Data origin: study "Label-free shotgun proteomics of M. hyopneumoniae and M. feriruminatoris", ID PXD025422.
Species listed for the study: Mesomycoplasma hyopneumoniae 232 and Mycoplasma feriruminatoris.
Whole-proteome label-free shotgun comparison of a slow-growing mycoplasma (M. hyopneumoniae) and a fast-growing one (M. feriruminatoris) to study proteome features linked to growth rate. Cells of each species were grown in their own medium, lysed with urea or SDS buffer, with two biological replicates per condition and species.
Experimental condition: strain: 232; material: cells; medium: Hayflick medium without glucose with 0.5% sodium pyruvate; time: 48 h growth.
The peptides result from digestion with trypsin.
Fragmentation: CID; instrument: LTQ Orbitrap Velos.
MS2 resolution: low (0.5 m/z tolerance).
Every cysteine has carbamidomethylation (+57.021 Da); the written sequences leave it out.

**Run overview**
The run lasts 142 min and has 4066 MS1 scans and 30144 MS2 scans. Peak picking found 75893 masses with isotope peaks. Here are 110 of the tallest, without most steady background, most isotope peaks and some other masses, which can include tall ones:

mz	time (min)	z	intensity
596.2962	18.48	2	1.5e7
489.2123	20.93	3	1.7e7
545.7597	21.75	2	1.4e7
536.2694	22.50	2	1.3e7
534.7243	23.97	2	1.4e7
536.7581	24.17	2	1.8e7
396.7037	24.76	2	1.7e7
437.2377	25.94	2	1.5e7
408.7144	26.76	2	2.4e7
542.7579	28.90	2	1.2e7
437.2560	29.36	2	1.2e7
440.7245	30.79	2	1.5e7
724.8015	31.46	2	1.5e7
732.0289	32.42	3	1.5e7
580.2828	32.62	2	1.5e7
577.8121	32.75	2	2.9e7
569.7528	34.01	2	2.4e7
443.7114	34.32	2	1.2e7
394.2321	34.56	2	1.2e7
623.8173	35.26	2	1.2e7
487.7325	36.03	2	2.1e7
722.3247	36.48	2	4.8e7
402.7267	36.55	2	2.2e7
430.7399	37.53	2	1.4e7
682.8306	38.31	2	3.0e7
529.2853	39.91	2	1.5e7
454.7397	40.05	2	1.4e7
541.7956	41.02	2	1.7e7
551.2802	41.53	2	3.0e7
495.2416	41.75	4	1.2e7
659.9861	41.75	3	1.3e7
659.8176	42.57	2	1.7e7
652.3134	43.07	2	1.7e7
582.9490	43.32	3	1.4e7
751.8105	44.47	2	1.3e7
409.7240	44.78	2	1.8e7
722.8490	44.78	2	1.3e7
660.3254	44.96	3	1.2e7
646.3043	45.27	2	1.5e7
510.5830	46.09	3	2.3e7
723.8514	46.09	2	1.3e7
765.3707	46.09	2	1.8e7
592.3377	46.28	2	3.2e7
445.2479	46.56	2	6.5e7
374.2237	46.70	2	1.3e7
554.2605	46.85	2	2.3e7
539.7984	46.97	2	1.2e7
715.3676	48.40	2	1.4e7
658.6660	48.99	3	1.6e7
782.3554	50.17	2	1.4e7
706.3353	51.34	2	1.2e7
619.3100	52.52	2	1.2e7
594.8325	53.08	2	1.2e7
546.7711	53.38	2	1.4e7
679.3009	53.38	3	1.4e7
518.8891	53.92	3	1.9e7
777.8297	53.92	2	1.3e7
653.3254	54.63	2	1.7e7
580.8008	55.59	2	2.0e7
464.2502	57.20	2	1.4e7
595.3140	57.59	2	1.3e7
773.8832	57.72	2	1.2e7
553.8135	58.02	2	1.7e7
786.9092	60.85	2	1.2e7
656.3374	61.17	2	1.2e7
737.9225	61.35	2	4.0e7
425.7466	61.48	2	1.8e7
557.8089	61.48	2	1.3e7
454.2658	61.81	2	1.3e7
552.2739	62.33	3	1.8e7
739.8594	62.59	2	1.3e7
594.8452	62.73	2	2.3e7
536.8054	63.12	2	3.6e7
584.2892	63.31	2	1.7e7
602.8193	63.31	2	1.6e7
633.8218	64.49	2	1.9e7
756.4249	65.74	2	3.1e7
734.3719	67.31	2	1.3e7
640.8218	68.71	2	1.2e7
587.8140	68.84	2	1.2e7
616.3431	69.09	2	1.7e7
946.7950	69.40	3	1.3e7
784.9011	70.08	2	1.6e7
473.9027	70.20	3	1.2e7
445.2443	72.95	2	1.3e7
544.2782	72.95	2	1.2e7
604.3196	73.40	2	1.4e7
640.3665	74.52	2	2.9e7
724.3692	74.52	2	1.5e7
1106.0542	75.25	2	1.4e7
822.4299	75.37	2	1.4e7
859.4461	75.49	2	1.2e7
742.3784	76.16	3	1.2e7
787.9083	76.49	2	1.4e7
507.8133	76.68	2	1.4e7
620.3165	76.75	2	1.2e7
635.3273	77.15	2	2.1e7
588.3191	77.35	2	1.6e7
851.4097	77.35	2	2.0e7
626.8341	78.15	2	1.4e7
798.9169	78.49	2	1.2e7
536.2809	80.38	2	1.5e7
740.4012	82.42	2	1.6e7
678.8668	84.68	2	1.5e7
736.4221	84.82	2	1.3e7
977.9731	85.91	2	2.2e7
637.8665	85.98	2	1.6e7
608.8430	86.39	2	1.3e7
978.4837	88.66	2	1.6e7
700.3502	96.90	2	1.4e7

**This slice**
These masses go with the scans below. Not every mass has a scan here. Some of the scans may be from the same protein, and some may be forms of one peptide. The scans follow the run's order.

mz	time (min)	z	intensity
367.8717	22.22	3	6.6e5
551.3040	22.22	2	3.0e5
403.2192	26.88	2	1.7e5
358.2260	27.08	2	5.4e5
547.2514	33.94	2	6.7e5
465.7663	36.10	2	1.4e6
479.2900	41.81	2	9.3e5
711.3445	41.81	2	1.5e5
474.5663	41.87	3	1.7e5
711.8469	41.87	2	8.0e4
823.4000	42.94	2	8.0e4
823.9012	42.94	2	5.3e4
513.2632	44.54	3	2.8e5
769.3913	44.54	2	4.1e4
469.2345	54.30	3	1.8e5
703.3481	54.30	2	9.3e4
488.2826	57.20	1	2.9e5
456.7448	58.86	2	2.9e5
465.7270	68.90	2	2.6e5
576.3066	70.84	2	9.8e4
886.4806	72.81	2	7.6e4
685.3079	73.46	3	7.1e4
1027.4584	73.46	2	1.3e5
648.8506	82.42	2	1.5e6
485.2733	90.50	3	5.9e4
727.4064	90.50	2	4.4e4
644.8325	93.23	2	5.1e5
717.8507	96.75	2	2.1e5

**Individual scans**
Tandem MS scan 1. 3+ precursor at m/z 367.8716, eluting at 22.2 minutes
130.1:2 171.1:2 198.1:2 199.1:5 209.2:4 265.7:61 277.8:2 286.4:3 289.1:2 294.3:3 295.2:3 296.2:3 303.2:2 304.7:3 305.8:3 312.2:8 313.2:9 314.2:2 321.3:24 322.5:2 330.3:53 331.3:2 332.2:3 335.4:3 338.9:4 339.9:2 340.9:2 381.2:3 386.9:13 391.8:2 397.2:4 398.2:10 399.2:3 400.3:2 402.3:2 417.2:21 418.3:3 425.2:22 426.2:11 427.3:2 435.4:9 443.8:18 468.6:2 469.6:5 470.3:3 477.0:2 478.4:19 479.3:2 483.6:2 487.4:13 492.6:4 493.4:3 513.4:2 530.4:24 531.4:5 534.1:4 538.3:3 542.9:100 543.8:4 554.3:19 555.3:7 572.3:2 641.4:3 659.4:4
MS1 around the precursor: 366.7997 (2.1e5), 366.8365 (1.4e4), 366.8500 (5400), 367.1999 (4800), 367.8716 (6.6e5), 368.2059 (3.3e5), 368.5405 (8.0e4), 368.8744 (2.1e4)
Assignment: QSNIEINRK - 99%
Assignments:
130.1 2 ?
171.1 2 ?
198.1 2 ?
199.1 5 b2-NH3
209.2 4 ?
265.7 61 y4 2+
277.8 2 ?
286.4 3 ?
289.1 2 ?
294.3 3 ?
295.2 3 ?
296.2 3 ?
303.2 2 ?
304.7 3 ?
305.8 3 ?
312.2 8 b3-H2O
313.2 9 b3-NH3
314.2 2 ?
321.3 24 y5-H2O 2+
322.5 2 ?
330.3 53 y5 2+
331.3 2 ?
332.2 3 ?
335.4 3 ?
338.9 4 ?
339.9 2 ?
340.9 2 ?
381.2 3 ?
386.9 13 y6 2+
391.8 2 ?
397.2 4 ?
398.2 10 ?
399.2 3 ?
400.3 2 ?
402.3 2 ?
417.2 21 y3
418.3 3 y3 M+1
425.2 22 b4-H2O
426.2 11 ?
427.3 2 ?
435.4 9 ?
443.8 18 y7 2+
468.6 2 ?
469.6 5 ?
470.3 3 ?
477.0 2 ?
478.4 19 b8 2+ or y8-H2O 2+
479.3 2 ?
483.6 2 ?
487.4 13 y8 2+
492.6 4 ?
493.4 3 ?
513.4 2 ?
530.4 24 y4
531.4 5 y4 M+1
534.1 4 ?
538.3 3 ?
542.9 100 ?
543.8 4 ?
554.3 19 b5-H2O
555.3 7 b5-H2O M+1
572.3 2 ?
641.4 3 ?
659.4 4 y5

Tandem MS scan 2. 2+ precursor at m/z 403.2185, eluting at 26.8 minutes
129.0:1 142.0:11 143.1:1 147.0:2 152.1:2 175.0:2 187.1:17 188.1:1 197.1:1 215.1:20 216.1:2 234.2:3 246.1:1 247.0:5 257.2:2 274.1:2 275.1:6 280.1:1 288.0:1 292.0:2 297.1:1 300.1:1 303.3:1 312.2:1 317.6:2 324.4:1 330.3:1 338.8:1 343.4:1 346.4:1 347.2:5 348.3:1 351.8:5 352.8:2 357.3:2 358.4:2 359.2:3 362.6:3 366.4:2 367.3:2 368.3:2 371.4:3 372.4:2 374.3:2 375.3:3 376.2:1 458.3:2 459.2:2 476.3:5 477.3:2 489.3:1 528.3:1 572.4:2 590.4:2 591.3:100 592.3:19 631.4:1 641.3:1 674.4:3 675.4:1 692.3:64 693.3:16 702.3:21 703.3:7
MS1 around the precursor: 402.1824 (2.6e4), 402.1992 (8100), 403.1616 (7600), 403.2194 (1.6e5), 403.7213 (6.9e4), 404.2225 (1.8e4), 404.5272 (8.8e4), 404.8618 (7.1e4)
Assignment: ITDEISK - 99%
Assignments:
129.0 1 ?
142.0 11 ?
143.1 1 ?
147.0 2 ?
152.1 2 ?
175.0 2 ?
187.1 17 a2
188.1 1 ?
197.1 1 ?
215.1 20 b2
216.1 2 ?
234.2 3 y2
246.1 1 ?
247.0 5 ?
257.2 2 ?
274.1 2 ?
275.1 6 ?
280.1 1 ?
288.0 1 ?
292.0 2 ?
297.1 1 ?
300.1 1 ?
303.3 1 ?
312.2 1 ?
317.6 2 ?
324.4 1 ?
330.3 1 ?
338.8 1 ?
343.4 1 ?
346.4 1 ?
347.2 5 y3
348.3 1 ?
351.8 5 ?
352.8 2 ?
357.3 2 ?
358.4 2 ?
359.2 3 ?
362.6 3 ?
366.4 2 ?
367.3 2 ?
368.3 2 ?
371.4 3 ?
372.4 2 ?
374.3 2 ?
375.3 3 ?
376.2 1 ?
458.3 2 ?
459.2 2 ?
476.3 5 y4
477.3 2 y4 M+1
489.3 1 ?
528.3 1 ?
572.4 2 b5
590.4 2 ?
591.3 100 y5
592.3 19 y5 M+1
631.4 1 ?
641.3 1 ?
674.4 3 y6-H2O
675.4 1 ?
692.3 64 y6
693.3 16 y6 M+1
702.3 21 ?
703.3 7 ?

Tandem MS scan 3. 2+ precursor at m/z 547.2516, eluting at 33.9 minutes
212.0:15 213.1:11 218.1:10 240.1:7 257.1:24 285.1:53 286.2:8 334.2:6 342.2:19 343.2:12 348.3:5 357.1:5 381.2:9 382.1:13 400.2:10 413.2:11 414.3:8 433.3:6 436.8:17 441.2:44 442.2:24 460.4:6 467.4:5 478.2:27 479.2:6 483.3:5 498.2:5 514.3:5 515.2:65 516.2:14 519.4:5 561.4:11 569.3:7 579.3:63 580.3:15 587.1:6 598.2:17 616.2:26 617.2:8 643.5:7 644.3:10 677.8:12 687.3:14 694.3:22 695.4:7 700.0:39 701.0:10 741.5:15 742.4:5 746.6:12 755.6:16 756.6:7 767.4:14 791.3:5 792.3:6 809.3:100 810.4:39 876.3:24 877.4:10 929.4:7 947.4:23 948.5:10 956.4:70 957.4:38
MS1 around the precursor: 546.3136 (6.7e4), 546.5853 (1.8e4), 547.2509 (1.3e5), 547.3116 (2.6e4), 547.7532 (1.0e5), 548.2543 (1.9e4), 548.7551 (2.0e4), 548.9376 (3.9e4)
Assignment: HFDDTPYAK - 99%
Assignments:
212.0 15 ?
213.1 11 ?
218.1 10 y2
240.1 7 ?
257.1 24 a2
285.1 53 b2
286.2 8 ?
334.2 6 ?
342.2 19 ?
343.2 12 ?
348.3 5 ?
357.1 5 b6 2+
381.2 9 y3
382.1 13 b3-H2O
400.2 10 b3
413.2 11 ?
414.3 8 ?
433.3 6 ?
436.8 17 ?
441.2 44 ?
442.2 24 ?
460.4 6 ?
467.4 5 ?
478.2 27 y4
479.2 6 y4 M+1
483.3 5 ?
498.2 5 b4-NH3
514.3 5 ?
515.2 65 b4
516.2 14 b4 M+1
519.4 5 ?
561.4 11 ?
569.3 7 ?
579.3 63 y5
580.3 15 y5 M+1
587.1 6 ?
598.2 17 b5-H2O
616.2 26 b5
617.2 8 b5 M+1
643.5 7 ?
644.3 10 ?
677.8 12 ?
687.3 14 ?
694.3 22 y6
695.4 7 ?
700.0 39 ?
701.0 10 ?
741.5 15 ?
742.4 5 ?
746.6 12 ?
755.6 16 ?
756.6 7 ?
767.4 14 ?
791.3 5 y7-H2O
792.3 6 y7-NH3
809.3 100 y7
810.4 39 y7 M+1
876.3 24 b7
877.4 10 b7 M+1
929.4 7 b8-H2O
947.4 23 b8
948.5 10 b8 M+1
956.4 70 y8
957.4 38 y8 M+1

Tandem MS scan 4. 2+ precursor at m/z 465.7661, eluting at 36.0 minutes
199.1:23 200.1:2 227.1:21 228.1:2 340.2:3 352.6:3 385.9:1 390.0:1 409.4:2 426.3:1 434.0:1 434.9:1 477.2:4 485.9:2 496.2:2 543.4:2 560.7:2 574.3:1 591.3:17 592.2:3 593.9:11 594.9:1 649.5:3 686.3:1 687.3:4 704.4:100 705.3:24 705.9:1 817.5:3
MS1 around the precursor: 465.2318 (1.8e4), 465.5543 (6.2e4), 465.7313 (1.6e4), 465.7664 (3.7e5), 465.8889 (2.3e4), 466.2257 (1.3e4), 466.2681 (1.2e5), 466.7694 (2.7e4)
Assignment: LILNSNEK - 99%
Assignments:
199.1 23 a2
200.1 2 ?
227.1 21 b2
228.1 2 ?
340.2 3 b3
352.6 3 y6 2+
385.9 1 ?
390.0 1 ?
409.4 2 y7 2+
426.3 1 ?
434.0 1 ?
434.9 1 ?
477.2 4 y4
485.9 2 ?
496.2 2 ?
543.4 2 ?
560.7 2 ?
574.3 1 ?
591.3 17 y5
592.2 3 y5 M+1
593.9 11 ?
594.9 1 ?
649.5 3 ?
686.3 1 ?
687.3 4 y6-NH3
704.4 100 y6
705.3 24 y6 M+1
705.9 1 ?
817.5 3 y7

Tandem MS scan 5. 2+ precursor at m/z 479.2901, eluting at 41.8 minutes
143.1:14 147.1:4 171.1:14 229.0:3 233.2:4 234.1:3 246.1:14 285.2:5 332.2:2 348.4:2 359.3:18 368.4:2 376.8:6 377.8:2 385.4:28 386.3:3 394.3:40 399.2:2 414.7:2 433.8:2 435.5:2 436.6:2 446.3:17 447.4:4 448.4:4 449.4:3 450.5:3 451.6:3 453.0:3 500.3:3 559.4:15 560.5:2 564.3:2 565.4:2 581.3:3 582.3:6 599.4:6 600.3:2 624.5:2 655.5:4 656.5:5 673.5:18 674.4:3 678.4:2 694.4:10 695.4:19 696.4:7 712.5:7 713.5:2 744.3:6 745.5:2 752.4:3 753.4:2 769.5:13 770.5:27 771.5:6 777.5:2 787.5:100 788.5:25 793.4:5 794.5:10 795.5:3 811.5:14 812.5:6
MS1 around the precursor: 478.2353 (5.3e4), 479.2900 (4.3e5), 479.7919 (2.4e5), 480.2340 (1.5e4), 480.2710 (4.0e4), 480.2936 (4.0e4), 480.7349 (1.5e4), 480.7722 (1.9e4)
Assignment: GINNTVIVK - 99%
Assignments:
143.1 14 a2
147.1 4 y1
171.1 14 b2
229.0 3 ?
233.2 4 ?
234.1 3 ?
246.1 14 y2
285.2 5 b3
332.2 2 ?
348.4 2 ?
359.3 18 y3
368.4 2 ?
376.8 6 ?
377.8 2 ?
385.4 28 y7-H2O 2+
386.3 3 ?
394.3 40 y7 2+
399.2 2 b4
414.7 2 ?
433.8 2 ?
435.5 2 ?
436.6 2 ?
446.3 17 ?
447.4 4 ?
448.4 4 ?
449.4 3 ?
450.5 3 ?
451.6 3 ?
453.0 3 ?
500.3 3 b5
559.4 15 y5
560.5 2 y5 M+1
564.3 2 ?
565.4 2 ?
581.3 3 b6-H2O
582.3 6 b6-NH3
599.4 6 b6
600.3 2 b6 M+1
624.5 2 ?
655.5 4 y6-H2O
656.5 5 y6-NH3
673.5 18 y6
674.4 3 y6 M+1
678.4 2 ?
694.4 10 b7-H2O
695.4 19 b7-NH3
696.4 7 b7-NH3 M+1
712.5 7 b7
713.5 2 b7 M+1
744.3 6 ?
745.5 2 ?
752.4 3 ?
753.4 2 ?
769.5 13 y7-H2O
770.5 27 y7-NH3
771.5 6 y7-NH3 M+1
777.5 2 ?
787.5 100 y7
788.5 25 y7 M+1
793.4 5 b8-H2O
794.5 10 b8-NH3
795.5 3 b8-NH3 M+1
811.5 14 b8
812.5 6 b8 M+1

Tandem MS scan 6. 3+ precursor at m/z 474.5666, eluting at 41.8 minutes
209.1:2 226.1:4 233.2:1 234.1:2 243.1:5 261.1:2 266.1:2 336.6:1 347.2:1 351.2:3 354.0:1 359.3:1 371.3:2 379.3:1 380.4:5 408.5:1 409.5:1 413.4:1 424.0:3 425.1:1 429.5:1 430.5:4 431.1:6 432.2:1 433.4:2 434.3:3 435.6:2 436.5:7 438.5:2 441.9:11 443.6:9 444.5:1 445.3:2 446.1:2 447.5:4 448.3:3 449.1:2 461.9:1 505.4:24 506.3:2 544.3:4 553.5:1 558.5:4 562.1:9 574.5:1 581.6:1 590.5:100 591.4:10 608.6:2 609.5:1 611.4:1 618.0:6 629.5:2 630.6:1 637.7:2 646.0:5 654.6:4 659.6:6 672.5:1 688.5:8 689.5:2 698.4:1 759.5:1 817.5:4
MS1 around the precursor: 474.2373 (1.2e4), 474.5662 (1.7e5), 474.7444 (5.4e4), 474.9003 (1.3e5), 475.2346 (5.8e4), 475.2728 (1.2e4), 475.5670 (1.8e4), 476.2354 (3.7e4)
Assignment: NQGISYSQLM(+15.99)HK - 99%
Assignments:
209.1 2 ?
226.1 4 b2-NH3
233.2 1 ?
234.1 2 ?
243.1 5 b2
261.1 2 ?
266.1 2 ?
336.6 1 ?
347.2 1 ?
351.2 3 ?
354.0 1 ?
359.3 1 ?
371.3 2 ?
379.3 1 ?
380.4 5 y6 2+
408.5 1 ?
409.5 1 ?
413.4 1 ?
424.0 3 ?
425.1 1 ?
429.5 1 ?
430.5 4 ?
431.1 6 ?
432.2 1 ?
433.4 2 ?
434.3 3 ?
435.6 2 ?
436.5 7 ?
438.5 2 ?
441.9 11 ?
443.6 9 ?
444.5 1 ?
445.3 2 ?
446.1 2 ?
447.5 4 ?
448.3 3 ?
449.1 2 ?
461.9 1 ?
505.4 24 y8 2+
506.3 2 ?
544.3 4 y4
553.5 1 ?
558.5 4 ?
562.1 9 y9 2+
574.5 1 ?
581.6 1 ?
590.5 100 y10 2+
591.4 10 ?
608.6 2 ?
609.5 1 ?
611.4 1 ?
618.0 6 ?
629.5 2 ?
630.6 1 ?
637.7 2 ?
646.0 5 ?
654.6 4 ?
659.6 6 ?
672.5 1 ?
688.5 8 ?
689.5 2 ?
698.4 1 ?
759.5 1 ?
817.5 4 ?

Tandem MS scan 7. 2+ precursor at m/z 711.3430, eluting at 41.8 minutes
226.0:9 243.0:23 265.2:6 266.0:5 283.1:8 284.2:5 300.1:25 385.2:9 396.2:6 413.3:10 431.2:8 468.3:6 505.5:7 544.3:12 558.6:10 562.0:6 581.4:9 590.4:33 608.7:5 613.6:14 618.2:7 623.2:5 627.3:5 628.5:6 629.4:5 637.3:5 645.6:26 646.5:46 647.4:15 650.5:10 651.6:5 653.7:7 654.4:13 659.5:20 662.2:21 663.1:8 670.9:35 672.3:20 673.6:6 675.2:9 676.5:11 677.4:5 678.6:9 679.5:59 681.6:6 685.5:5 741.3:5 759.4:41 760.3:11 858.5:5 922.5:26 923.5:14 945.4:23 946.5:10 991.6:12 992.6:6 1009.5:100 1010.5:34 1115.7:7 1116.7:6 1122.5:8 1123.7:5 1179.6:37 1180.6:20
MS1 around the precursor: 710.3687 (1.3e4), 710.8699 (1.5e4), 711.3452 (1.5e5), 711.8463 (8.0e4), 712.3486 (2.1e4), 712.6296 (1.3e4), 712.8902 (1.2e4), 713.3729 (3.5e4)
Same neutral mass as scan 6, at another charge and at about the same time. The peaks in common include that scan's b2, y4, y8 2+, y9 2+ and y10 2+.
Assignment: NQGISYSQLM(+15.99)HK - 99%
Assignments:
226.0 9 b2-NH3
243.0 23 b2
265.2 6 ?
266.0 5 ?
283.1 8 b3-NH3
284.2 5 y2
300.1 25 b3
385.2 9 a4
396.2 6 b4-NH3
413.3 10 b4
431.2 8 y3
468.3 6 ?
505.5 7 y8 2+
544.3 12 y4
558.6 10 ?
562.0 6 y9 2+
581.4 9 y10-H2O 2+
590.4 33 y10 2+
608.7 5 ?
613.6 14 ?
618.2 7 ?
623.2 5 ?
627.3 5 ?
628.5 6 ?
629.4 5 ?
637.3 5 ?
645.6 26 ?
646.5 46 ?
647.4 15 ?
650.5 10 ?
651.6 5 ?
653.7 7 ?
654.4 13 ?
659.5 20 ?
662.2 21 ?
663.1 8 ?
670.9 35 ?
672.3 20 y5
673.6 6 ?
675.2 9 ?
676.5 11 ?
677.4 5 ?
678.6 9 ?
679.5 59 ?
681.6 6 ?
685.5 5 ?
741.3 5 y6-H2O
759.4 41 y6
760.3 11 y6 M+1
858.5 5 ?
922.5 26 y7
923.5 14 y7 M+1
945.4 23 ?
946.5 10 ?
991.6 12 ?
992.6 6 ?
1009.5 100 y8
1010.5 34 y8 M+1
1115.7 7 ?
1116.7 6 ?
1122.5 8 y9
1123.7 5 y9 M+1
1179.6 37 y10
1180.6 20 y10 M+1

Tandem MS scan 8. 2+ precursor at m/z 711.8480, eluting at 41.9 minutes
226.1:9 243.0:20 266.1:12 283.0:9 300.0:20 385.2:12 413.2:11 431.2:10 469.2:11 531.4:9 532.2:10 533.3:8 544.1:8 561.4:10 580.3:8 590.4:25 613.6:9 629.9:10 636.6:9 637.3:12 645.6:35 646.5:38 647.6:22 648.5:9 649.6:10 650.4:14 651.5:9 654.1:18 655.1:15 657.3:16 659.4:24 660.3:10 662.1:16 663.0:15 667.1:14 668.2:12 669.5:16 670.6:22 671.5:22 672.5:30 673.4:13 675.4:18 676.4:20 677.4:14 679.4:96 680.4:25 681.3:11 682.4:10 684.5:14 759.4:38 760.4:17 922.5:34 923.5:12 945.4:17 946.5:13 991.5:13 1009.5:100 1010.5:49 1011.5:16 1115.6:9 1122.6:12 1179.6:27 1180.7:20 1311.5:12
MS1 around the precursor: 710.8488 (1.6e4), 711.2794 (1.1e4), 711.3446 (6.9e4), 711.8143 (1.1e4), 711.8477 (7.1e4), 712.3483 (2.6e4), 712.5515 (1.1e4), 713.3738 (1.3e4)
Assignment: NQGISYSQLM(+15.99)HK with an M+1 precursor - 99%
Assignments:
226.1 9 b2-NH3
243.0 20 b2
266.1 12 y2-H2O
283.0 9 b3-NH3
300.0 20 b3
385.2 12 a4
413.2 11 b4
431.2 10 y3
469.2 11 ?
531.4 9 ?
532.2 10 ?
533.3 8 ?
544.1 8 y4
561.4 10 ?
580.3 8 ?
590.4 25 y10 2+
613.6 9 ?
629.9 10 ?
636.6 9 ?
637.3 12 ?
645.6 35 y11-H2O 2+
646.5 38 ?
647.6 22 ?
648.5 9 ?
649.6 10 ?
650.4 14 ?
651.5 9 ?
654.1 18 ?
655.1 15 ?
657.3 16 ?
659.4 24 ?
660.3 10 ?
662.1 16 ?
663.0 15 ?
667.1 14 ?
668.2 12 ?
669.5 16 ?
670.6 22 ?
671.5 22 ?
672.5 30 y5
673.4 13 y5 M+1
675.4 18 ?
676.4 20 ?
677.4 14 ?
679.4 96 ?
680.4 25 ?
681.3 11 ?
682.4 10 ?
684.5 14 ?
759.4 38 y6
760.4 17 y6 M+1
922.5 34 y7
923.5 12 y7 M+1
945.4 17 ?
946.5 13 ?
991.5 13 b9
1009.5 100 y8
1010.5 49 y8 M+1
1011.5 16 ?
1115.6 9 ?
1122.6 12 y9
1179.6 27 y10
1180.7 20 y10 M+1
1311.5 12 ?

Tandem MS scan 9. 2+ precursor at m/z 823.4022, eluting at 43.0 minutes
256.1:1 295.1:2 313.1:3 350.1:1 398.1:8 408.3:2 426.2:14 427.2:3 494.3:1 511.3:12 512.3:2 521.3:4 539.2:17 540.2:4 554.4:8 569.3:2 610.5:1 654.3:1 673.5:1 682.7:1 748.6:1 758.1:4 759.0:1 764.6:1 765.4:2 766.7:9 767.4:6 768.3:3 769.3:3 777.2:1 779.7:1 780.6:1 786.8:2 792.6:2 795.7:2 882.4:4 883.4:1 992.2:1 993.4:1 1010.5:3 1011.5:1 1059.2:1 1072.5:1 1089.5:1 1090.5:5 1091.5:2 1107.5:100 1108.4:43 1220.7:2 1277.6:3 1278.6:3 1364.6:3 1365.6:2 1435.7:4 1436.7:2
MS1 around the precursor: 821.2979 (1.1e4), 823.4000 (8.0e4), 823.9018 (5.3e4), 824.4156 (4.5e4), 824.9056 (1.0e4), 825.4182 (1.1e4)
Assignment: IPASGIPQNNDSYNR - 99%
Assignments:
256.1 1 ?
295.1 2 ?
313.1 3 ?
350.1 1 ?
398.1 8 a5
408.3 2 b5-H2O
426.2 14 b5
427.2 3 b5 M+1
494.3 1 ?
511.3 12 a6
512.3 2 ?
521.3 4 ?
539.2 17 y4
540.2 4 y4 M+1
554.4 8 y9 2+
569.3 2 ?
610.5 1 ?
654.3 1 y5
673.5 1 ?
682.7 1 ?
748.6 1 ?
758.1 4 ?
759.0 1 ?
764.6 1 ?
765.4 2 ?
766.7 9 y14 2+
767.4 6 ?
768.3 3 y6
769.3 3 ?
777.2 1 ?
779.7 1 ?
780.6 1 ?
786.8 2 ?
792.6 2 ?
795.7 2 ?
882.4 4 y7
883.4 1 y7 M+1
992.2 1 ?
993.4 1 ?
1010.5 3 y8
1011.5 1 y8 M+1
1059.2 1 ?
1072.5 1 ?
1089.5 1 ?
1090.5 5 b11-NH3
1091.5 2 b11-NH3 M+1
1107.5 100 y9
1108.4 43 y9 M+1
1220.7 2 ?
1277.6 3 y11
1278.6 3 y11 M+1
1364.6 3 y12
1365.6 2 y12 M+1
1435.7 4 y13
1436.7 2 y13 M+1

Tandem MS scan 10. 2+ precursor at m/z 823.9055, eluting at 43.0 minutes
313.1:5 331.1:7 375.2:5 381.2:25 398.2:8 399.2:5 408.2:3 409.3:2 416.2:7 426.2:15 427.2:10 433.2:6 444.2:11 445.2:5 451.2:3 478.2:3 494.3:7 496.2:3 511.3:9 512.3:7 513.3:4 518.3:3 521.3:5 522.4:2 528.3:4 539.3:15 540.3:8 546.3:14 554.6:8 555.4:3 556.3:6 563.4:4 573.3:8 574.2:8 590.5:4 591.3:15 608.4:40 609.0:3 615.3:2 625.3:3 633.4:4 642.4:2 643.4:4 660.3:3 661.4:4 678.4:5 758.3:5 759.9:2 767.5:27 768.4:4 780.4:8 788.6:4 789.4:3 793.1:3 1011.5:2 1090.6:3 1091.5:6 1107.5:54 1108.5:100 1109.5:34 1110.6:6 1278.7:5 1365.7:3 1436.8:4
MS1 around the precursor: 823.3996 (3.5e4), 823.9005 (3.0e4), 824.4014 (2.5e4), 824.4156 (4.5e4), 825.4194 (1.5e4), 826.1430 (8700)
Assignment: IPASGIPQNNDSYN(+0.98)R - 40%
Assignments:
313.1 5 ?
331.1 7 ?
375.2 5 ?
381.2 25 ?
398.2 8 a5
399.2 5 ?
408.2 3 b5-H2O
409.3 2 ?
416.2 7 ?
426.2 15 b5
427.2 10 ?
433.2 6 ?
444.2 11 ?
445.2 5 ?
451.2 3 ?
478.2 3 ?
494.3 7 ?
496.2 3 ?
511.3 9 a6
512.3 7 ?
513.3 4 ?
518.3 3 ?
521.3 5 b6-H2O
522.4 2 b6-H2O M+1
528.3 4 ?
539.3 15 b6
540.3 8 y4
546.3 14 ?
554.6 8 y9 2+
555.4 3 ?
556.3 6 ?
563.4 4 ?
573.3 8 ?
574.2 8 ?
590.5 4 ?
591.3 15 ?
608.4 40 a7
609.0 3 ?
615.3 2 ?
625.3 3 ?
633.4 4 ?
642.4 2 ?
643.4 4 ?
660.3 3 ?
661.4 4 ?
678.4 5 ?
758.3 5 ?
759.9 2 ?
767.5 27 y14 2+
768.4 4 ?
780.4 8 ?
788.6 4 ?
789.4 3 ?
793.1 3 ?
1011.5 2 y8
1090.6 3 ?
1091.5 6 y9-NH3
1107.5 54 b11
1108.5 100 y9
1109.5 34 y9 M+1
1110.6 6 ?
1278.7 5 y11
1365.7 3 y12
1436.8 4 ?

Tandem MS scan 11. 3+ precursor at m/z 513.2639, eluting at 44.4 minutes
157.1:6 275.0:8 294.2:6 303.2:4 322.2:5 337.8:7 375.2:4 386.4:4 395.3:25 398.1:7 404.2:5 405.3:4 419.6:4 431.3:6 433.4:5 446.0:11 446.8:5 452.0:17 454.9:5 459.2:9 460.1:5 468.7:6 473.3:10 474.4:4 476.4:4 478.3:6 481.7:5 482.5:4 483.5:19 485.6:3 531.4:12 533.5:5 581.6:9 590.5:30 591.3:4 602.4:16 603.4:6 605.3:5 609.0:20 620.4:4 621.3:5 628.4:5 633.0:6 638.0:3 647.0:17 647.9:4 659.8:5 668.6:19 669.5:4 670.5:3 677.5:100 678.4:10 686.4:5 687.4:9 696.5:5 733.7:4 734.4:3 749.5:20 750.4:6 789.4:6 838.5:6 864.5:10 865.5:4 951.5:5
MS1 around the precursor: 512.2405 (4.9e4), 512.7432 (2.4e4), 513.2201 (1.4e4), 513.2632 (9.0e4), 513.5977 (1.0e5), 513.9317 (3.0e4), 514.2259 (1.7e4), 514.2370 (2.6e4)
Assignment: AIHHQSDFENIVK - 99%
Assignments:
157.1 6 a2
275.0 8 ?
294.2 6 ?
303.2 4 ?
322.2 5 b3
337.8 7 b6 2+
375.2 4 ?
386.4 4 ?
395.3 25 b7 2+
398.1 7 ?
404.2 5 ?
405.3 4 ?
419.6 4 ?
431.3 6 ?
433.4 5 ?
446.0 11 ?
446.8 5 ?
452.0 17 y11 3+
454.9 5 ?
459.2 9 ?
460.1 5 ?
468.7 6 ?
473.3 10 y4
474.4 4 y4 M+1
476.4 4 y8 2+
478.3 6 ?
481.7 5 ?
482.5 4 ?
483.5 19 ?
485.6 3 ?
531.4 12 y9-H2O 2+
533.5 5 ?
581.6 9 ?
590.5 30 b10 2+
591.3 4 ?
602.4 16 y5
603.4 6 y5 M+1
605.3 5 ?
609.0 20 y10 2+
620.4 4 ?
621.3 5 ?
628.4 5 ?
633.0 6 ?
638.0 3 ?
647.0 17 b11 2+
647.9 4 ?
659.8 5 ?
668.6 19 y11-H2O 2+
669.5 4 ?
670.5 3 ?
677.5 100 y11 2+
678.4 10 ?
686.4 5 ?
687.4 9 b12-H2O 2+
696.5 5 b12 2+
733.7 4 ?
734.4 3 ?
749.5 20 y6
750.4 6 y6 M+1
789.4 6 b7
838.5 6 ?
864.5 10 y7
865.5 4 y7 M+1
951.5 5 y8

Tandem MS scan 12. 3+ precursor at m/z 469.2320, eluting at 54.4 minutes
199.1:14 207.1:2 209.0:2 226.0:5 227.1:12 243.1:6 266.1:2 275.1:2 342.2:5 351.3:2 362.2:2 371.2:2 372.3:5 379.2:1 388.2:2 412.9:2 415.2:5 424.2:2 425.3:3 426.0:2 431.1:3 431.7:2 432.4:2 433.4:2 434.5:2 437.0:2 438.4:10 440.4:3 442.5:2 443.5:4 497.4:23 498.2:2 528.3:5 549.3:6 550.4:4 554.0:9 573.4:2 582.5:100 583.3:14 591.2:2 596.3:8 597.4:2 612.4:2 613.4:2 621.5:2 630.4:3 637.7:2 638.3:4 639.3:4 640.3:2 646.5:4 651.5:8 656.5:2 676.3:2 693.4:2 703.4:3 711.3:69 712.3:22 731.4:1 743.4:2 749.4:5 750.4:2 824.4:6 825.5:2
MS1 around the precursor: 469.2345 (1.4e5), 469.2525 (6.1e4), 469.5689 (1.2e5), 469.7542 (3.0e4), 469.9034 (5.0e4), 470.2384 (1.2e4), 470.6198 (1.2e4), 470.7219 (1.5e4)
Against scan 7, this peptide measures about 16.00 Da lighter. Shared peaks include scan 7's b2. Shifted by that mass, divided by the ion's charge: that scan's y3 to 415.2, y4 to 528.3, y5 to 656.5, y8 2+ to 497.4, y9 2+ to 554.0.
Assignment: NQGISYSQLMHK - 90%
Assignments:
199.1 14 ?
207.1 2 ?
209.0 2 ?
226.0 5 b2-NH3
227.1 12 ?
243.1 6 b2
266.1 2 ?
275.1 2 ?
342.2 5 ?
351.3 2 ?
362.2 2 ?
371.2 2 ?
372.3 5 y6 2+
379.2 1 ?
388.2 2 ?
412.9 2 ?
415.2 5 y3
424.2 2 ?
425.3 3 ?
426.0 2 ?
431.1 3 ?
431.7 2 ?
432.4 2 ?
433.4 2 ?
434.5 2 ?
437.0 2 ?
438.4 10 ?
440.4 3 ?
442.5 2 ?
443.5 4 ?
497.4 23 y8 2+
498.2 2 ?
528.3 5 y4
549.3 6 ?
550.4 4 ?
554.0 9 y9 2+
573.4 2 ?
582.5 100 y10 2+
583.3 14 ?
591.2 2 ?
596.3 8 ?
597.4 2 ?
612.4 2 ?
613.4 2 ?
621.5 2 ?
630.4 3 b11 2+
637.7 2 ?
638.3 4 ?
639.3 4 ?
640.3 2 ?
646.5 4 ?
651.5 8 ?
656.5 2 y5
676.3 2 ?
693.4 2 ?
703.4 3 ?
711.3 69 ?
712.3 22 ?
731.4 1 ?
743.4 2 ?
749.4 5 ?
750.4 2 ?
824.4 6 ?
825.5 2 ?

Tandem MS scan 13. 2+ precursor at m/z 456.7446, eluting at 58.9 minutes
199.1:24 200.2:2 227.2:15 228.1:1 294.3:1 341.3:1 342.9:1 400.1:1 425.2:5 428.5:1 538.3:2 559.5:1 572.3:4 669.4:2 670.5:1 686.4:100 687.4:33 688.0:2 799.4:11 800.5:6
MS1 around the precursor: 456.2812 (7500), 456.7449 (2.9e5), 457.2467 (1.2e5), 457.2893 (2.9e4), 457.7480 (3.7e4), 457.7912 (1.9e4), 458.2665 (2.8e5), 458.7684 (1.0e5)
Assignment: IINDYFK - 80%
Assignments:
199.1 24 a2
200.2 2 ?
227.2 15 b2
228.1 1 ?
294.3 1 y2
341.3 1 b3
342.9 1 ?
400.1 1 ?
425.2 5 ?
428.5 1 ?
538.3 2 ?
559.5 1 ?
572.3 4 y4
669.4 2 ?
670.5 1 ?
686.4 100 y5
687.4 33 y5 M+1
688.0 2 ?
799.4 11 y6
800.5 6 y6 M+1

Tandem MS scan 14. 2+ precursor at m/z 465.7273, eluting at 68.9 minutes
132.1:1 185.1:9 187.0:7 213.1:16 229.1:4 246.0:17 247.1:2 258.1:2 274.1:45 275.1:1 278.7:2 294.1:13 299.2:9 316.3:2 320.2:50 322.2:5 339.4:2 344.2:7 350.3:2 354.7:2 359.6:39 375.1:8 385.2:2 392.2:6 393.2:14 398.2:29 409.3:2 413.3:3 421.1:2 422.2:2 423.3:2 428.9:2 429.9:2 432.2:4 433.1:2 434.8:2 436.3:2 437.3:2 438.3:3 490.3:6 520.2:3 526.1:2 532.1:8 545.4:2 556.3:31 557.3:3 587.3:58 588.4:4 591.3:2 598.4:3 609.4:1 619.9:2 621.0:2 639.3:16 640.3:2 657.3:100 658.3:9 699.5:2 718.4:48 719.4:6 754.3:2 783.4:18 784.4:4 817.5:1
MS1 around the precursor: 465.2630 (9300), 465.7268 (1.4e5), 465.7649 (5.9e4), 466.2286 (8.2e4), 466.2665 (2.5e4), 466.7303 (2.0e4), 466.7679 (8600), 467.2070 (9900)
Assignment: SWTYAFR - 95%
Assignments:
132.1 1 ?
185.1 9 ?
187.0 7 ?
213.1 16 ?
229.1 4 ?
246.0 17 a2
247.1 2 ?
258.1 2 ?
274.1 45 b2
275.1 1 ?
278.7 2 y4 2+
294.1 13 ?
299.2 9 ?
316.3 2 ?
320.2 50 y5-H2O 2+
322.2 5 y2
339.4 2 ?
344.2 7 ?
350.3 2 ?
354.7 2 ?
359.6 39 ?
375.1 8 b3
385.2 2 ?
392.2 6 ?
393.2 14 y3
398.2 29 ?
409.3 2 ?
413.3 3 ?
421.1 2 ?
422.2 2 ?
423.3 2 ?
428.9 2 ?
429.9 2 ?
432.2 4 ?
433.1 2 ?
434.8 2 ?
436.3 2 ?
437.3 2 ?
438.3 3 ?
490.3 6 ?
520.2 3 b4-H2O
526.1 2 ?
532.1 8 ?
545.4 2 ?
556.3 31 y4
557.3 3 y4 M+1
587.3 58 ?
588.4 4 ?
591.3 2 ?
598.4 3 ?
609.4 1 ?
619.9 2 ?
621.0 2 ?
639.3 16 y5-H2O
640.3 2 ?
657.3 100 y5
658.3 9 y5 M+1
699.5 2 ?
718.4 48 ?
719.4 6 ?
754.3 2 ?
783.4 18 ?
784.4 4 ?
817.5 1 ?

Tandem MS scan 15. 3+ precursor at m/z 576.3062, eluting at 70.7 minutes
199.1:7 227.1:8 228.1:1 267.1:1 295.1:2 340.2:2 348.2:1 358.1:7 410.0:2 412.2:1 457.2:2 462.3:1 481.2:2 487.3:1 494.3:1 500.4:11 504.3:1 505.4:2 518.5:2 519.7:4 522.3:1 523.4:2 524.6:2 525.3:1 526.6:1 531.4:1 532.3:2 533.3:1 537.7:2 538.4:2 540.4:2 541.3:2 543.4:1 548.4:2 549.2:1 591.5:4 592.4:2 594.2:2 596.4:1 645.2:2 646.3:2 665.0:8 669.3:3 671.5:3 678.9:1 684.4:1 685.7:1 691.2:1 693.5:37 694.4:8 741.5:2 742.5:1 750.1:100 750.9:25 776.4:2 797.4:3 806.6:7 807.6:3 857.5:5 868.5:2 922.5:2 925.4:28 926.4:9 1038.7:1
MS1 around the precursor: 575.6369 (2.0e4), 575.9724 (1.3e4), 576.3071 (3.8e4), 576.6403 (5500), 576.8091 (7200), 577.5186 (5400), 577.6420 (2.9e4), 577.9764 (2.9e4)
Assignment: ILIGFTNESFREGNK with an M+2 precursor - 90%; ILIGFTNESFREGN(+0.98)K with an M+1 precursor - 10%
Assignments (first sequence):
199.1 7 ?
227.1 8 b2
228.1 1 ?
267.1 1 ?
295.1 2 ?
340.2 2 ?
348.2 1 ?
358.1 7 ?
410.0 2 ?
412.2 1 ?
457.2 2 ?
462.3 1 ?
481.2 2 ?
487.3 1 ?
494.3 1 ?
500.4 11 y13 3+
504.3 1 ?
505.4 2 ?
518.5 2 ?
519.7 4 ?
522.3 1 ?
523.4 2 ?
524.6 2 ?
525.3 1 ?
526.6 1 ?
531.4 1 ?
532.3 2 ?
533.3 1 ?
537.7 2 ?
538.4 2 ?
540.4 2 ?
541.3 2 ?
543.4 1 ?
548.4 2 ?
549.2 1 ?
591.5 4 y10 2+
592.4 2 ?
594.2 2 ?
596.4 1 ?
645.2 2 ?
646.3 2 ?
665.0 8 y11 2+
669.3 3 ?
671.5 3 ?
678.9 1 ?
684.4 1 ?
685.7 1 ?
691.2 1 ?
693.5 37 y12 2+
694.4 8 ?
741.5 2 ?
742.5 1 ?
750.1 100 y13 2+
750.9 25 ?
776.4 2 ?
797.4 3 y14-H2O 2+
806.6 7 y14 2+
807.6 3 ?
857.5 5 ?
868.5 2 ?
922.5 2 ?
925.4 28 ?
926.4 9 ?
1038.7 1 ?

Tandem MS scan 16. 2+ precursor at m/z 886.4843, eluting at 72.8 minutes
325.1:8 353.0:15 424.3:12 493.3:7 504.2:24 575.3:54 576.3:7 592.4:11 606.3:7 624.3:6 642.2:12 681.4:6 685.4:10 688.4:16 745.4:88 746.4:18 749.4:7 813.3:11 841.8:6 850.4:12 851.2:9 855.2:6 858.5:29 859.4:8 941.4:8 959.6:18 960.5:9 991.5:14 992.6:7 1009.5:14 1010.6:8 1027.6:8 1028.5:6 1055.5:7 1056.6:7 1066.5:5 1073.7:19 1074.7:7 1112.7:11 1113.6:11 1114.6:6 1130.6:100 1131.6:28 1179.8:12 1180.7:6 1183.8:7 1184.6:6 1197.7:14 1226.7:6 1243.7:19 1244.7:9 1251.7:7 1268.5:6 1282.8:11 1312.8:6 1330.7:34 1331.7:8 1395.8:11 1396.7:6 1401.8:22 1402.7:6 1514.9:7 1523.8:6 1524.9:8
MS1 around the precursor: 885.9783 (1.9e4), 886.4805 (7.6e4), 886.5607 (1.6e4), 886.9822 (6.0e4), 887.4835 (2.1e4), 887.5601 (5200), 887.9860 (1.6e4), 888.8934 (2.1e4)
Assignment: EQIASLGNTIGIAGSVNK - 99%
Assignments:
325.1 8 ?
353.0 15 b3-H2O
424.3 12 b4-H2O
493.3 7 ?
504.2 24 y5
575.3 54 y6
576.3 7 y6 M+1
592.4 11 ?
606.3 7 ?
624.3 6 b6-H2O
642.2 12 b6
681.4 6 b7-H2O
685.4 10 ?
688.4 16 y7
745.4 88 y8
746.4 18 y8 M+1
749.4 7 ?
813.3 11 b8
841.8 6 ?
850.4 12 ?
851.2 9 ?
855.2 6 ?
858.5 29 y9
859.4 8 y9 M+1
941.4 8 y10-H2O
959.6 18 y10
960.5 9 y10 M+1
991.5 14 ?
992.6 7 ?
1009.5 14 b10-H2O
1010.6 8 b10-H2O M+1
1027.6 8 b10
1028.5 6 b10 M+1
1055.5 7 y11-H2O
1056.6 7 ?
1066.5 5 b11-H2O
1073.7 19 y11
1074.7 7 y11 M+1
1112.7 11 y12-H2O
1113.6 11 y12-NH3
1114.6 6 y12-NH3 M+1
1130.6 100 y12
1131.6 28 y12 M+1
1179.8 12 ?
1180.7 6 ?
1183.8 7 ?
1184.6 6 ?
1197.7 14 b12
1226.7 6 y13-NH3
1243.7 19 y13
1244.7 9 y13 M+1
1251.7 7 b13-NH3
1268.5 6 ?
1282.8 11 ?
1312.8 6 y14-H2O
1330.7 34 y14
1331.7 8 y14 M+1
1395.8 11 ?
1396.7 6 ?
1401.8 22 y15
1402.7 6 y15 M+1
1514.9 7 y16
1523.8 6 ?
1524.9 8 ?

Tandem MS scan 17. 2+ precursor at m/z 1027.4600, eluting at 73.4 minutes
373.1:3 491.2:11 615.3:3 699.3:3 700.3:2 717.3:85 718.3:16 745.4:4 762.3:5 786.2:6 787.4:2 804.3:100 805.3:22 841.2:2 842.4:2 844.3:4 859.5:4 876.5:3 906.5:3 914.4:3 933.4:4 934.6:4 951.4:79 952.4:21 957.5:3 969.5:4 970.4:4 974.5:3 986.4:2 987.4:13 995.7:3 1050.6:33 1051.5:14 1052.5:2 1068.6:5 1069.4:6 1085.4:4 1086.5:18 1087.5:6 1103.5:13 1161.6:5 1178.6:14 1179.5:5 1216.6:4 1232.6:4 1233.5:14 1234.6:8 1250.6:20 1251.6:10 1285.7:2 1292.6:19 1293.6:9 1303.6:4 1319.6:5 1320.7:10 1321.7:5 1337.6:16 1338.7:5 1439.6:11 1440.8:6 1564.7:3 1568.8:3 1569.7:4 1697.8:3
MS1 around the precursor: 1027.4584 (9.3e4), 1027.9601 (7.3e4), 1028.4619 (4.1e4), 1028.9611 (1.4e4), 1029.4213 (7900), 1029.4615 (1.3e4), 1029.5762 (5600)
Assignment: LENEEFNQVFSPESNDR - 99%
Assignments:
373.1 3 ?
491.2 11 y4
615.3 3 b5
699.3 3 y6-H2O
700.3 2 ?
717.3 85 y6
718.3 16 y6 M+1
745.4 4 b6-NH3
762.3 5 b6
786.2 6 ?
787.4 2 ?
804.3 100 y7
805.3 22 y7 M+1
841.2 2 ?
842.4 2 ?
844.3 4 ?
859.5 4 b7-NH3
876.5 3 b7
906.5 3 y15 2+
914.4 3 ?
933.4 4 y8-H2O
934.6 4 ?
951.4 79 y8
952.4 21 y8 M+1
957.5 3 ?
969.5 4 ?
970.4 4 ?
974.5 3 ?
986.4 2 b8-H2O
987.4 13 b8-NH3
995.7 3 ?
1050.6 33 y9
1051.5 14 y9 M+1
1052.5 2 ?
1068.6 5 ?
1069.4 6 ?
1085.4 4 b9-H2O
1086.5 18 b9-NH3
1087.5 6 b9-NH3 M+1
1103.5 13 b9
1161.6 5 y10-NH3
1178.6 14 y10
1179.5 5 y10 M+1
1216.6 4 ?
1232.6 4 b10-H2O
1233.5 14 b10-NH3
1234.6 8 b10-NH3 M+1
1250.6 20 b10
1251.6 10 b10 M+1
1285.7 2 ?
1292.6 19 y11
1293.6 9 y11 M+1
1303.6 4 ?
1319.6 5 b11-H2O
1320.7 10 b11-NH3
1321.7 5 b11-NH3 M+1
1337.6 16 b11
1338.7 5 b11 M+1
1439.6 11 y12
1440.8 6 y12 M+1
1564.7 3 ?
1568.8 3 y13
1569.7 4 y13 M+1
1697.8 3 y14

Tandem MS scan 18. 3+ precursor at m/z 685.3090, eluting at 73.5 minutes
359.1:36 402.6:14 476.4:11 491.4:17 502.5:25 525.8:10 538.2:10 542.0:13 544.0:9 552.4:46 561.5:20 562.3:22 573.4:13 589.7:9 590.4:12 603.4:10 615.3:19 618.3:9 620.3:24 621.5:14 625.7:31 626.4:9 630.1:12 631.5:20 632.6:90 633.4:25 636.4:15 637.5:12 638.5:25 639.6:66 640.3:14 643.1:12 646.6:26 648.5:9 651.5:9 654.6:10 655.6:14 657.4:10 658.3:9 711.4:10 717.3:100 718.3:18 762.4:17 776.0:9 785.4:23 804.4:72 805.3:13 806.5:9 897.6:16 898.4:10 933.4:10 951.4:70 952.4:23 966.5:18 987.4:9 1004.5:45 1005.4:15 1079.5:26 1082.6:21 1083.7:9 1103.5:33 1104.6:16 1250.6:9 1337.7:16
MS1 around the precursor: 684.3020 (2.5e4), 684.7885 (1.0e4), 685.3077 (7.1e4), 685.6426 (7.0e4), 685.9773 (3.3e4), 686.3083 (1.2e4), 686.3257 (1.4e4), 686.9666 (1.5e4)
The same neutral mass as scan 17, in a different charge state and at about the same time. The peaks in common include scan 17's b6, b9, b10, b11, y4, y6, y7 and y8.
Assignment: LENEEFNQVFSPESNDR - 99%
Assignments:
359.1 36 y6 2+
402.6 14 ?
476.4 11 y8 2+
491.4 17 y4
502.5 25 ?
525.8 10 y9 2+
538.2 10 ?
542.0 13 ?
544.0 9 ?
552.4 46 b9 2+
561.5 20 ?
562.3 22 ?
573.4 13 ?
589.7 9 ?
590.4 12 ?
603.4 10 ?
615.3 19 b5
618.3 9 ?
620.3 24 y5
621.5 14 ?
625.7 31 b10 2+
626.4 9 ?
630.1 12 ?
631.5 20 ?
632.6 90 ?
633.4 25 ?
636.4 15 ?
637.5 12 ?
638.5 25 ?
639.6 66 ?
640.3 14 ?
643.1 12 ?
646.6 26 ?
648.5 9 ?
651.5 9 ?
654.6 10 ?
655.6 14 ?
657.4 10 ?
658.3 9 ?
711.4 10 ?
717.3 100 y6
718.3 18 y6 M+1
762.4 17 b6
776.0 9 ?
785.4 23 ?
804.4 72 y7
805.3 13 y7 M+1
806.5 9 ?
897.6 16 ?
898.4 10 ?
933.4 10 ?
951.4 70 y8
952.4 23 y8 M+1
966.5 18 ?
987.4 9 ?
1004.5 45 b8
1005.4 15 b8 M+1
1079.5 26 ?
1082.6 21 ?
1083.7 9 ?
1103.5 33 b9
1104.6 16 b9 M+1
1250.6 9 b10
1337.7 16 b11

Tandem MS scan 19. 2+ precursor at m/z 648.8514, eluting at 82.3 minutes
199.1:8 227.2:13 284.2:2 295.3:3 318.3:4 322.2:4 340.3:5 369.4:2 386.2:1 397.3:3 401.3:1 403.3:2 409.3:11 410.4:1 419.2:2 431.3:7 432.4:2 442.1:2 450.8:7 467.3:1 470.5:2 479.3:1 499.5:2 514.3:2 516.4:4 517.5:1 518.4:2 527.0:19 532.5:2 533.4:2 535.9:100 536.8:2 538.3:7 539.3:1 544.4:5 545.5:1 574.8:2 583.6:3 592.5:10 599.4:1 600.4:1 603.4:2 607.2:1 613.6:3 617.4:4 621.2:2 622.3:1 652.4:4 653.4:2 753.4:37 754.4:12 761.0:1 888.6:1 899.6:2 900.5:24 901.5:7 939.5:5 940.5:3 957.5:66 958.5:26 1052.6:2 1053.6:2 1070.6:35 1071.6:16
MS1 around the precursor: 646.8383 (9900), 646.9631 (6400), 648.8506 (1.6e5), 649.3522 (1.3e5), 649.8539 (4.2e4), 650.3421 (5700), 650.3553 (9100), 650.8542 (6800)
Assignment: ILIGFTNESFR - 99%
Assignments:
199.1 8 a2
227.2 13 b2
284.2 2 ?
295.3 3 ?
318.3 4 ?
322.2 4 y2
340.3 5 b3
369.4 2 a4
386.2 1 ?
397.3 3 b4
401.3 1 ?
403.3 2 ?
409.3 11 y3
410.4 1 y3 M+1
419.2 2 ?
431.3 7 ?
432.4 2 ?
442.1 2 ?
450.8 7 y7 2+
467.3 1 ?
470.5 2 ?
479.3 1 ?
499.5 2 ?
514.3 2 ?
516.4 4 a5
517.5 1 ?
518.4 2 ?
527.0 19 y9-H2O 2+
532.5 2 ?
533.4 2 ?
535.9 100 y9 2+
536.8 2 ?
538.3 7 y4
539.3 1 y4 M+1
544.4 5 b5
545.5 1 b5 M+1
574.8 2 ?
583.6 3 ?
592.5 10 y10 2+
599.4 1 ?
600.4 1 ?
603.4 2 ?
607.2 1 ?
613.6 3 ?
617.4 4 a6
621.2 2 ?
622.3 1 ?
652.4 4 y5
653.4 2 y5 M+1
753.4 37 y6
754.4 12 y6 M+1
761.0 1 ?
888.6 1 ?
899.6 2 ?
900.5 24 y7
901.5 7 y7 M+1
939.5 5 y8-H2O
940.5 3 ?
957.5 66 y8
958.5 26 ?
1052.6 2 ?
1053.6 2 ?
1070.6 35 y9
1071.6 16 y9 M+1

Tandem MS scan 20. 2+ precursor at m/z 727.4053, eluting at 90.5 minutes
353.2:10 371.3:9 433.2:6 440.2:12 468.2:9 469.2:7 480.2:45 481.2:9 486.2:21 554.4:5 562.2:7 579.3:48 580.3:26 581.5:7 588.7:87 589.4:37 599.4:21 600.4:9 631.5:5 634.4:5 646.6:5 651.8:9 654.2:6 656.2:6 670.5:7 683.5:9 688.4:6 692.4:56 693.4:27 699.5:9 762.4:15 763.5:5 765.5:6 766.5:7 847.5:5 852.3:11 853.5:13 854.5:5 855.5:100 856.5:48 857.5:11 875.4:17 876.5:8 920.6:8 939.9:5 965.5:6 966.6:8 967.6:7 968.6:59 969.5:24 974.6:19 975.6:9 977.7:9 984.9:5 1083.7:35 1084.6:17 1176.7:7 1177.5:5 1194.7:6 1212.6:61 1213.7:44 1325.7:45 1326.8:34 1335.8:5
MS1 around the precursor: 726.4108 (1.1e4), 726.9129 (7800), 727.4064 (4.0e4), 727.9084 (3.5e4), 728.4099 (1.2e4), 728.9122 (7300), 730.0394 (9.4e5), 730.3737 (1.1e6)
Assignment: KLEDLYLVFASR - 99%
Assignments:
353.2 10 b3-H2O
371.3 9 b3
433.2 6 ?
440.2 12 ?
468.2 9 b4-H2O
469.2 7 ?
480.2 45 y4
481.2 9 y4 M+1
486.2 21 b4
554.4 5 ?
562.2 7 y5-NH3
579.3 48 y5
580.3 26 ?
581.5 7 ?
588.7 87 ?
589.4 37 ?
599.4 21 b5
600.4 9 b5 M+1
631.5 5 ?
634.4 5 ?
646.6 5 ?
651.8 9 ?
654.2 6 ?
656.2 6 ?
670.5 7 ?
683.5 9 ?
688.4 6 ?
692.4 56 y6
693.4 27 y6 M+1
699.5 9 ?
762.4 15 b6
763.5 5 b6 M+1
765.5 6 ?
766.5 7 ?
847.5 5 a7
852.3 11 ?
853.5 13 ?
854.5 5 ?
855.5 100 y7
856.5 48 y7 M+1
857.5 11 ?
875.4 17 b7
876.5 8 b7 M+1
920.6 8 ?
939.9 5 ?
965.5 6 ?
966.6 8 ?
967.6 7 ?
968.6 59 y8
969.5 24 y8 M+1
974.6 19 b8
975.6 9 b8 M+1
977.7 9 ?
984.9 5 ?
1083.7 35 y9
1084.6 17 y9 M+1
1176.7 7 ?
1177.5 5 ?
1194.7 6 y10-H2O
1212.6 61 y10
1213.7 44 y10 M+1
1325.7 45 y11
1326.8 34 y11 M+1
1335.8 5 ?

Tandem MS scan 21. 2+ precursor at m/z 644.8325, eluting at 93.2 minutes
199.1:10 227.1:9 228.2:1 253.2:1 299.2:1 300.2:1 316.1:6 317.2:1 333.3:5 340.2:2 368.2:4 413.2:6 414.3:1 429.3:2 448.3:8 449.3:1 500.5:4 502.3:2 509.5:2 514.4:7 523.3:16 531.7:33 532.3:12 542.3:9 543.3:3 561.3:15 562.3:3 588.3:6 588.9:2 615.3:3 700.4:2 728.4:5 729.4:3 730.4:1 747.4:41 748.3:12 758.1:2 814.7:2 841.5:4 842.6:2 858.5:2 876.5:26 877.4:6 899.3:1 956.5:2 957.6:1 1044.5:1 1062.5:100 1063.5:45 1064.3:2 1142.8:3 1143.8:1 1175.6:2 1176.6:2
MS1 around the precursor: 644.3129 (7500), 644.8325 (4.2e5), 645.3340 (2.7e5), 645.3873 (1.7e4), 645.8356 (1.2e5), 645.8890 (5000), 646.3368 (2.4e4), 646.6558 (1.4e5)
Assignment: IIWEWIDGEK - 99%
Assignments:
199.1 10 a2
227.1 9 b2
228.2 1 ?
253.2 1 ?
299.2 1 ?
300.2 1 ?
316.1 6 y3-NH3
317.2 1 ?
333.3 5 y3
340.2 2 ?
368.2 4 ?
413.2 6 b3
414.3 1 b3 M+1
429.3 2 ?
448.3 8 y4
449.3 1 y4 M+1
500.5 4 ?
502.3 2 ?
509.5 2 ?
514.4 7 a4
523.3 16 ?
531.7 33 y8 2+
532.3 12 ?
542.3 9 b4
543.3 3 ?
561.3 15 y5
562.3 3 y5 M+1
588.3 6 y9 2+
588.9 2 ?
615.3 3 ?
700.4 2 ?
728.4 5 b5
729.4 3 ?
730.4 1 ?
747.4 41 y6
748.3 12 y6 M+1
758.1 2 ?
814.7 2 ?
841.5 4 b6
842.6 2 b6 M+1
858.5 2 ?
876.5 26 y7
877.4 6 y7 M+1
899.3 1 ?
956.5 2 b7
957.6 1 b7 M+1
1044.5 1 y8-H2O
1062.5 100 y8
1063.5 45 y8 M+1
1064.3 2 ?
1142.8 3 b9
1143.8 1 b9 M+1
1175.6 2 y9
1176.6 2 ?

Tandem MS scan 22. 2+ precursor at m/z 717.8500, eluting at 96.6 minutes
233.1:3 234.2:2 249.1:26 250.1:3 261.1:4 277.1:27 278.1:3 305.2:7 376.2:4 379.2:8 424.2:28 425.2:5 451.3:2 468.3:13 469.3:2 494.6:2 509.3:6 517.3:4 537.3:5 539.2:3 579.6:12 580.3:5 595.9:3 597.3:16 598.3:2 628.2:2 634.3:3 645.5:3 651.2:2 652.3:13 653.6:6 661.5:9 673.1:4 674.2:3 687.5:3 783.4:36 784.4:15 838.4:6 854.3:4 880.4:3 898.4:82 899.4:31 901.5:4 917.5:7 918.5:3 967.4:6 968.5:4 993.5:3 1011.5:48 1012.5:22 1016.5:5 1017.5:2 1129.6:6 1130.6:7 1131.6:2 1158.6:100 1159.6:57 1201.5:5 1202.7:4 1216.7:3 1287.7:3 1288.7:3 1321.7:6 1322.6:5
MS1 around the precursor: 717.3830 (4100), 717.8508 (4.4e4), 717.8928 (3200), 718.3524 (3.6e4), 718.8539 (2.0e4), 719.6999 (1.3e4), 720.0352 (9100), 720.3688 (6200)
Assignment: IYFLDWEYASK - 99%
Assignments:
233.1 3 ?
234.2 2 y2
249.1 26 a2
250.1 3 ?
261.1 4 ?
277.1 27 b2
278.1 3 ?
305.2 7 y3
376.2 4 ?
379.2 8 ?
424.2 28 b3
425.2 5 b3 M+1
451.3 2 y4-NH3
468.3 13 y4
469.3 2 y4 M+1
494.6 2 ?
509.3 6 a4
517.3 4 ?
537.3 5 b4
539.2 3 ?
579.6 12 y9 2+
580.3 5 ?
595.9 3 ?
597.3 16 y5
598.3 2 y5 M+1
628.2 2 ?
634.3 3 b5-H2O
645.5 3 ?
651.2 2 ?
652.3 13 b5
653.6 6 ?
661.5 9 y10 2+
673.1 4 ?
674.2 3 ?
687.5 3 ?
783.4 36 y6
784.4 15 y6 M+1
838.4 6 b6
854.3 4 ?
880.4 3 y7-H2O
898.4 82 y7
899.4 31 y7 M+1
901.5 4 ?
917.5 7 ?
918.5 3 ?
967.4 6 b7
968.5 4 b7 M+1
993.5 3 y8-H2O
1011.5 48 y8
1012.5 22 y8 M+1
1016.5 5 ?
1017.5 2 ?
1129.6 6 ?
1130.6 7 b8
1131.6 2 b8 M+1
1158.6 100 y9
1159.6 57 y9 M+1
1201.5 5 b9
1202.7 4 b9 M+1
1216.7 3 ?
1287.7 3 ?
1288.7 3 b10
1321.7 6 y10
1322.6 5 y10 M+1

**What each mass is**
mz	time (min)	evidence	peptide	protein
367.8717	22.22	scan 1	QSNIEINRK	rplT
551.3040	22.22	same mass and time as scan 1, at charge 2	QSNIEINRK	rplT
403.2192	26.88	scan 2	ITDEISK	mhp346
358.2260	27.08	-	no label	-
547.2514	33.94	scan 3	HFDDTPYAK	licA
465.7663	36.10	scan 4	LILNSNEK	licA
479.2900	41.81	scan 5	GINNTVIVK	licA
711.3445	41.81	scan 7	NQGISYSQLM(+15.99)HK	rplT
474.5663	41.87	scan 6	NQGISYSQLM(+15.99)HK	rplT
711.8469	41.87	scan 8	NQGISYSQLM(+15.99)HK with an M+1 precursor	rplT
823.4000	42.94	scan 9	IPASGIPQNNDSYNR	mhp355
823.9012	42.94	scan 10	IPASGIPQNNDSYN(+0.98)R (only a guess)	mhp355, if the peptide is right
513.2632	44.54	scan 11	AIHHQSDFENIVK	rplT
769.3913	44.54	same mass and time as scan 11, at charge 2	AIHHQSDFENIVK	rplT
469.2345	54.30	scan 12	NQGISYSQLMHK	rplT
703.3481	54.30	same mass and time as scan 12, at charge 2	NQGISYSQLMHK	rplT
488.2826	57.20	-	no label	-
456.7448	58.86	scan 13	IINDYFK (uncertain)	mhp346, if the peptide is right
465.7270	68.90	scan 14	SWTYAFR	rplT
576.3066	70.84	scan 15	ILIGFTNESFREGNK with an M+2 precursor	licA
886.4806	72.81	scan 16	EQIASLGNTIGIAGSVNK	mhp355
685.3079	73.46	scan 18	LENEEFNQVFSPESNDR	mhp346
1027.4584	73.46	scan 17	LENEEFNQVFSPESNDR	mhp346
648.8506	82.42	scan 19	ILIGFTNESFR	licA
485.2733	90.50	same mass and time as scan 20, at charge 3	KLEDLYLVFASR	licA
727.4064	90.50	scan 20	KLEDLYLVFASR	licA
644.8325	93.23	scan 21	IIWEWIDGEK	licA
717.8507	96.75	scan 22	IYFLDWEYASK	licA

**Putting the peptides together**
- Scans 1, 6, 7, 8, 11, 12 and 14: 4 peptides of Large ribosomal subunit protein bL20 (rplT, Q601E4, Mesomycoplasma hyopneumoniae). These scans cover residues 41-47, 70-81, 84-92 and 98-110 of its 117 residues.
- Scans 2, 17 and 18: 2 peptides of DUF3137 domain-containing protein (mhp346, Q600V8, Mesomycoplasma hyopneumoniae). These scans cover residues 111-117 and 251-267 of its 360 residues. Scan 13 may belong here too.
- Scans 3, 4, 5, 15, 19, 20, 21 and 22: 8 peptides of Pts system, lichenan-specific IIa component (licA, Q602A8, Mesomycoplasma hyopneumoniae). These scans cover residues 33-47, 75-92, 137-145, 179-189 and 247-267 of its 269 residues.
- Scans 9 and 16: 2 peptides of Uncharacterized protein (mhp355, Q600U9, Mesomycoplasma hyopneumoniae). These scans cover residues 176-190 and 262-279 of its 337 residues. Scan 10 may belong here too.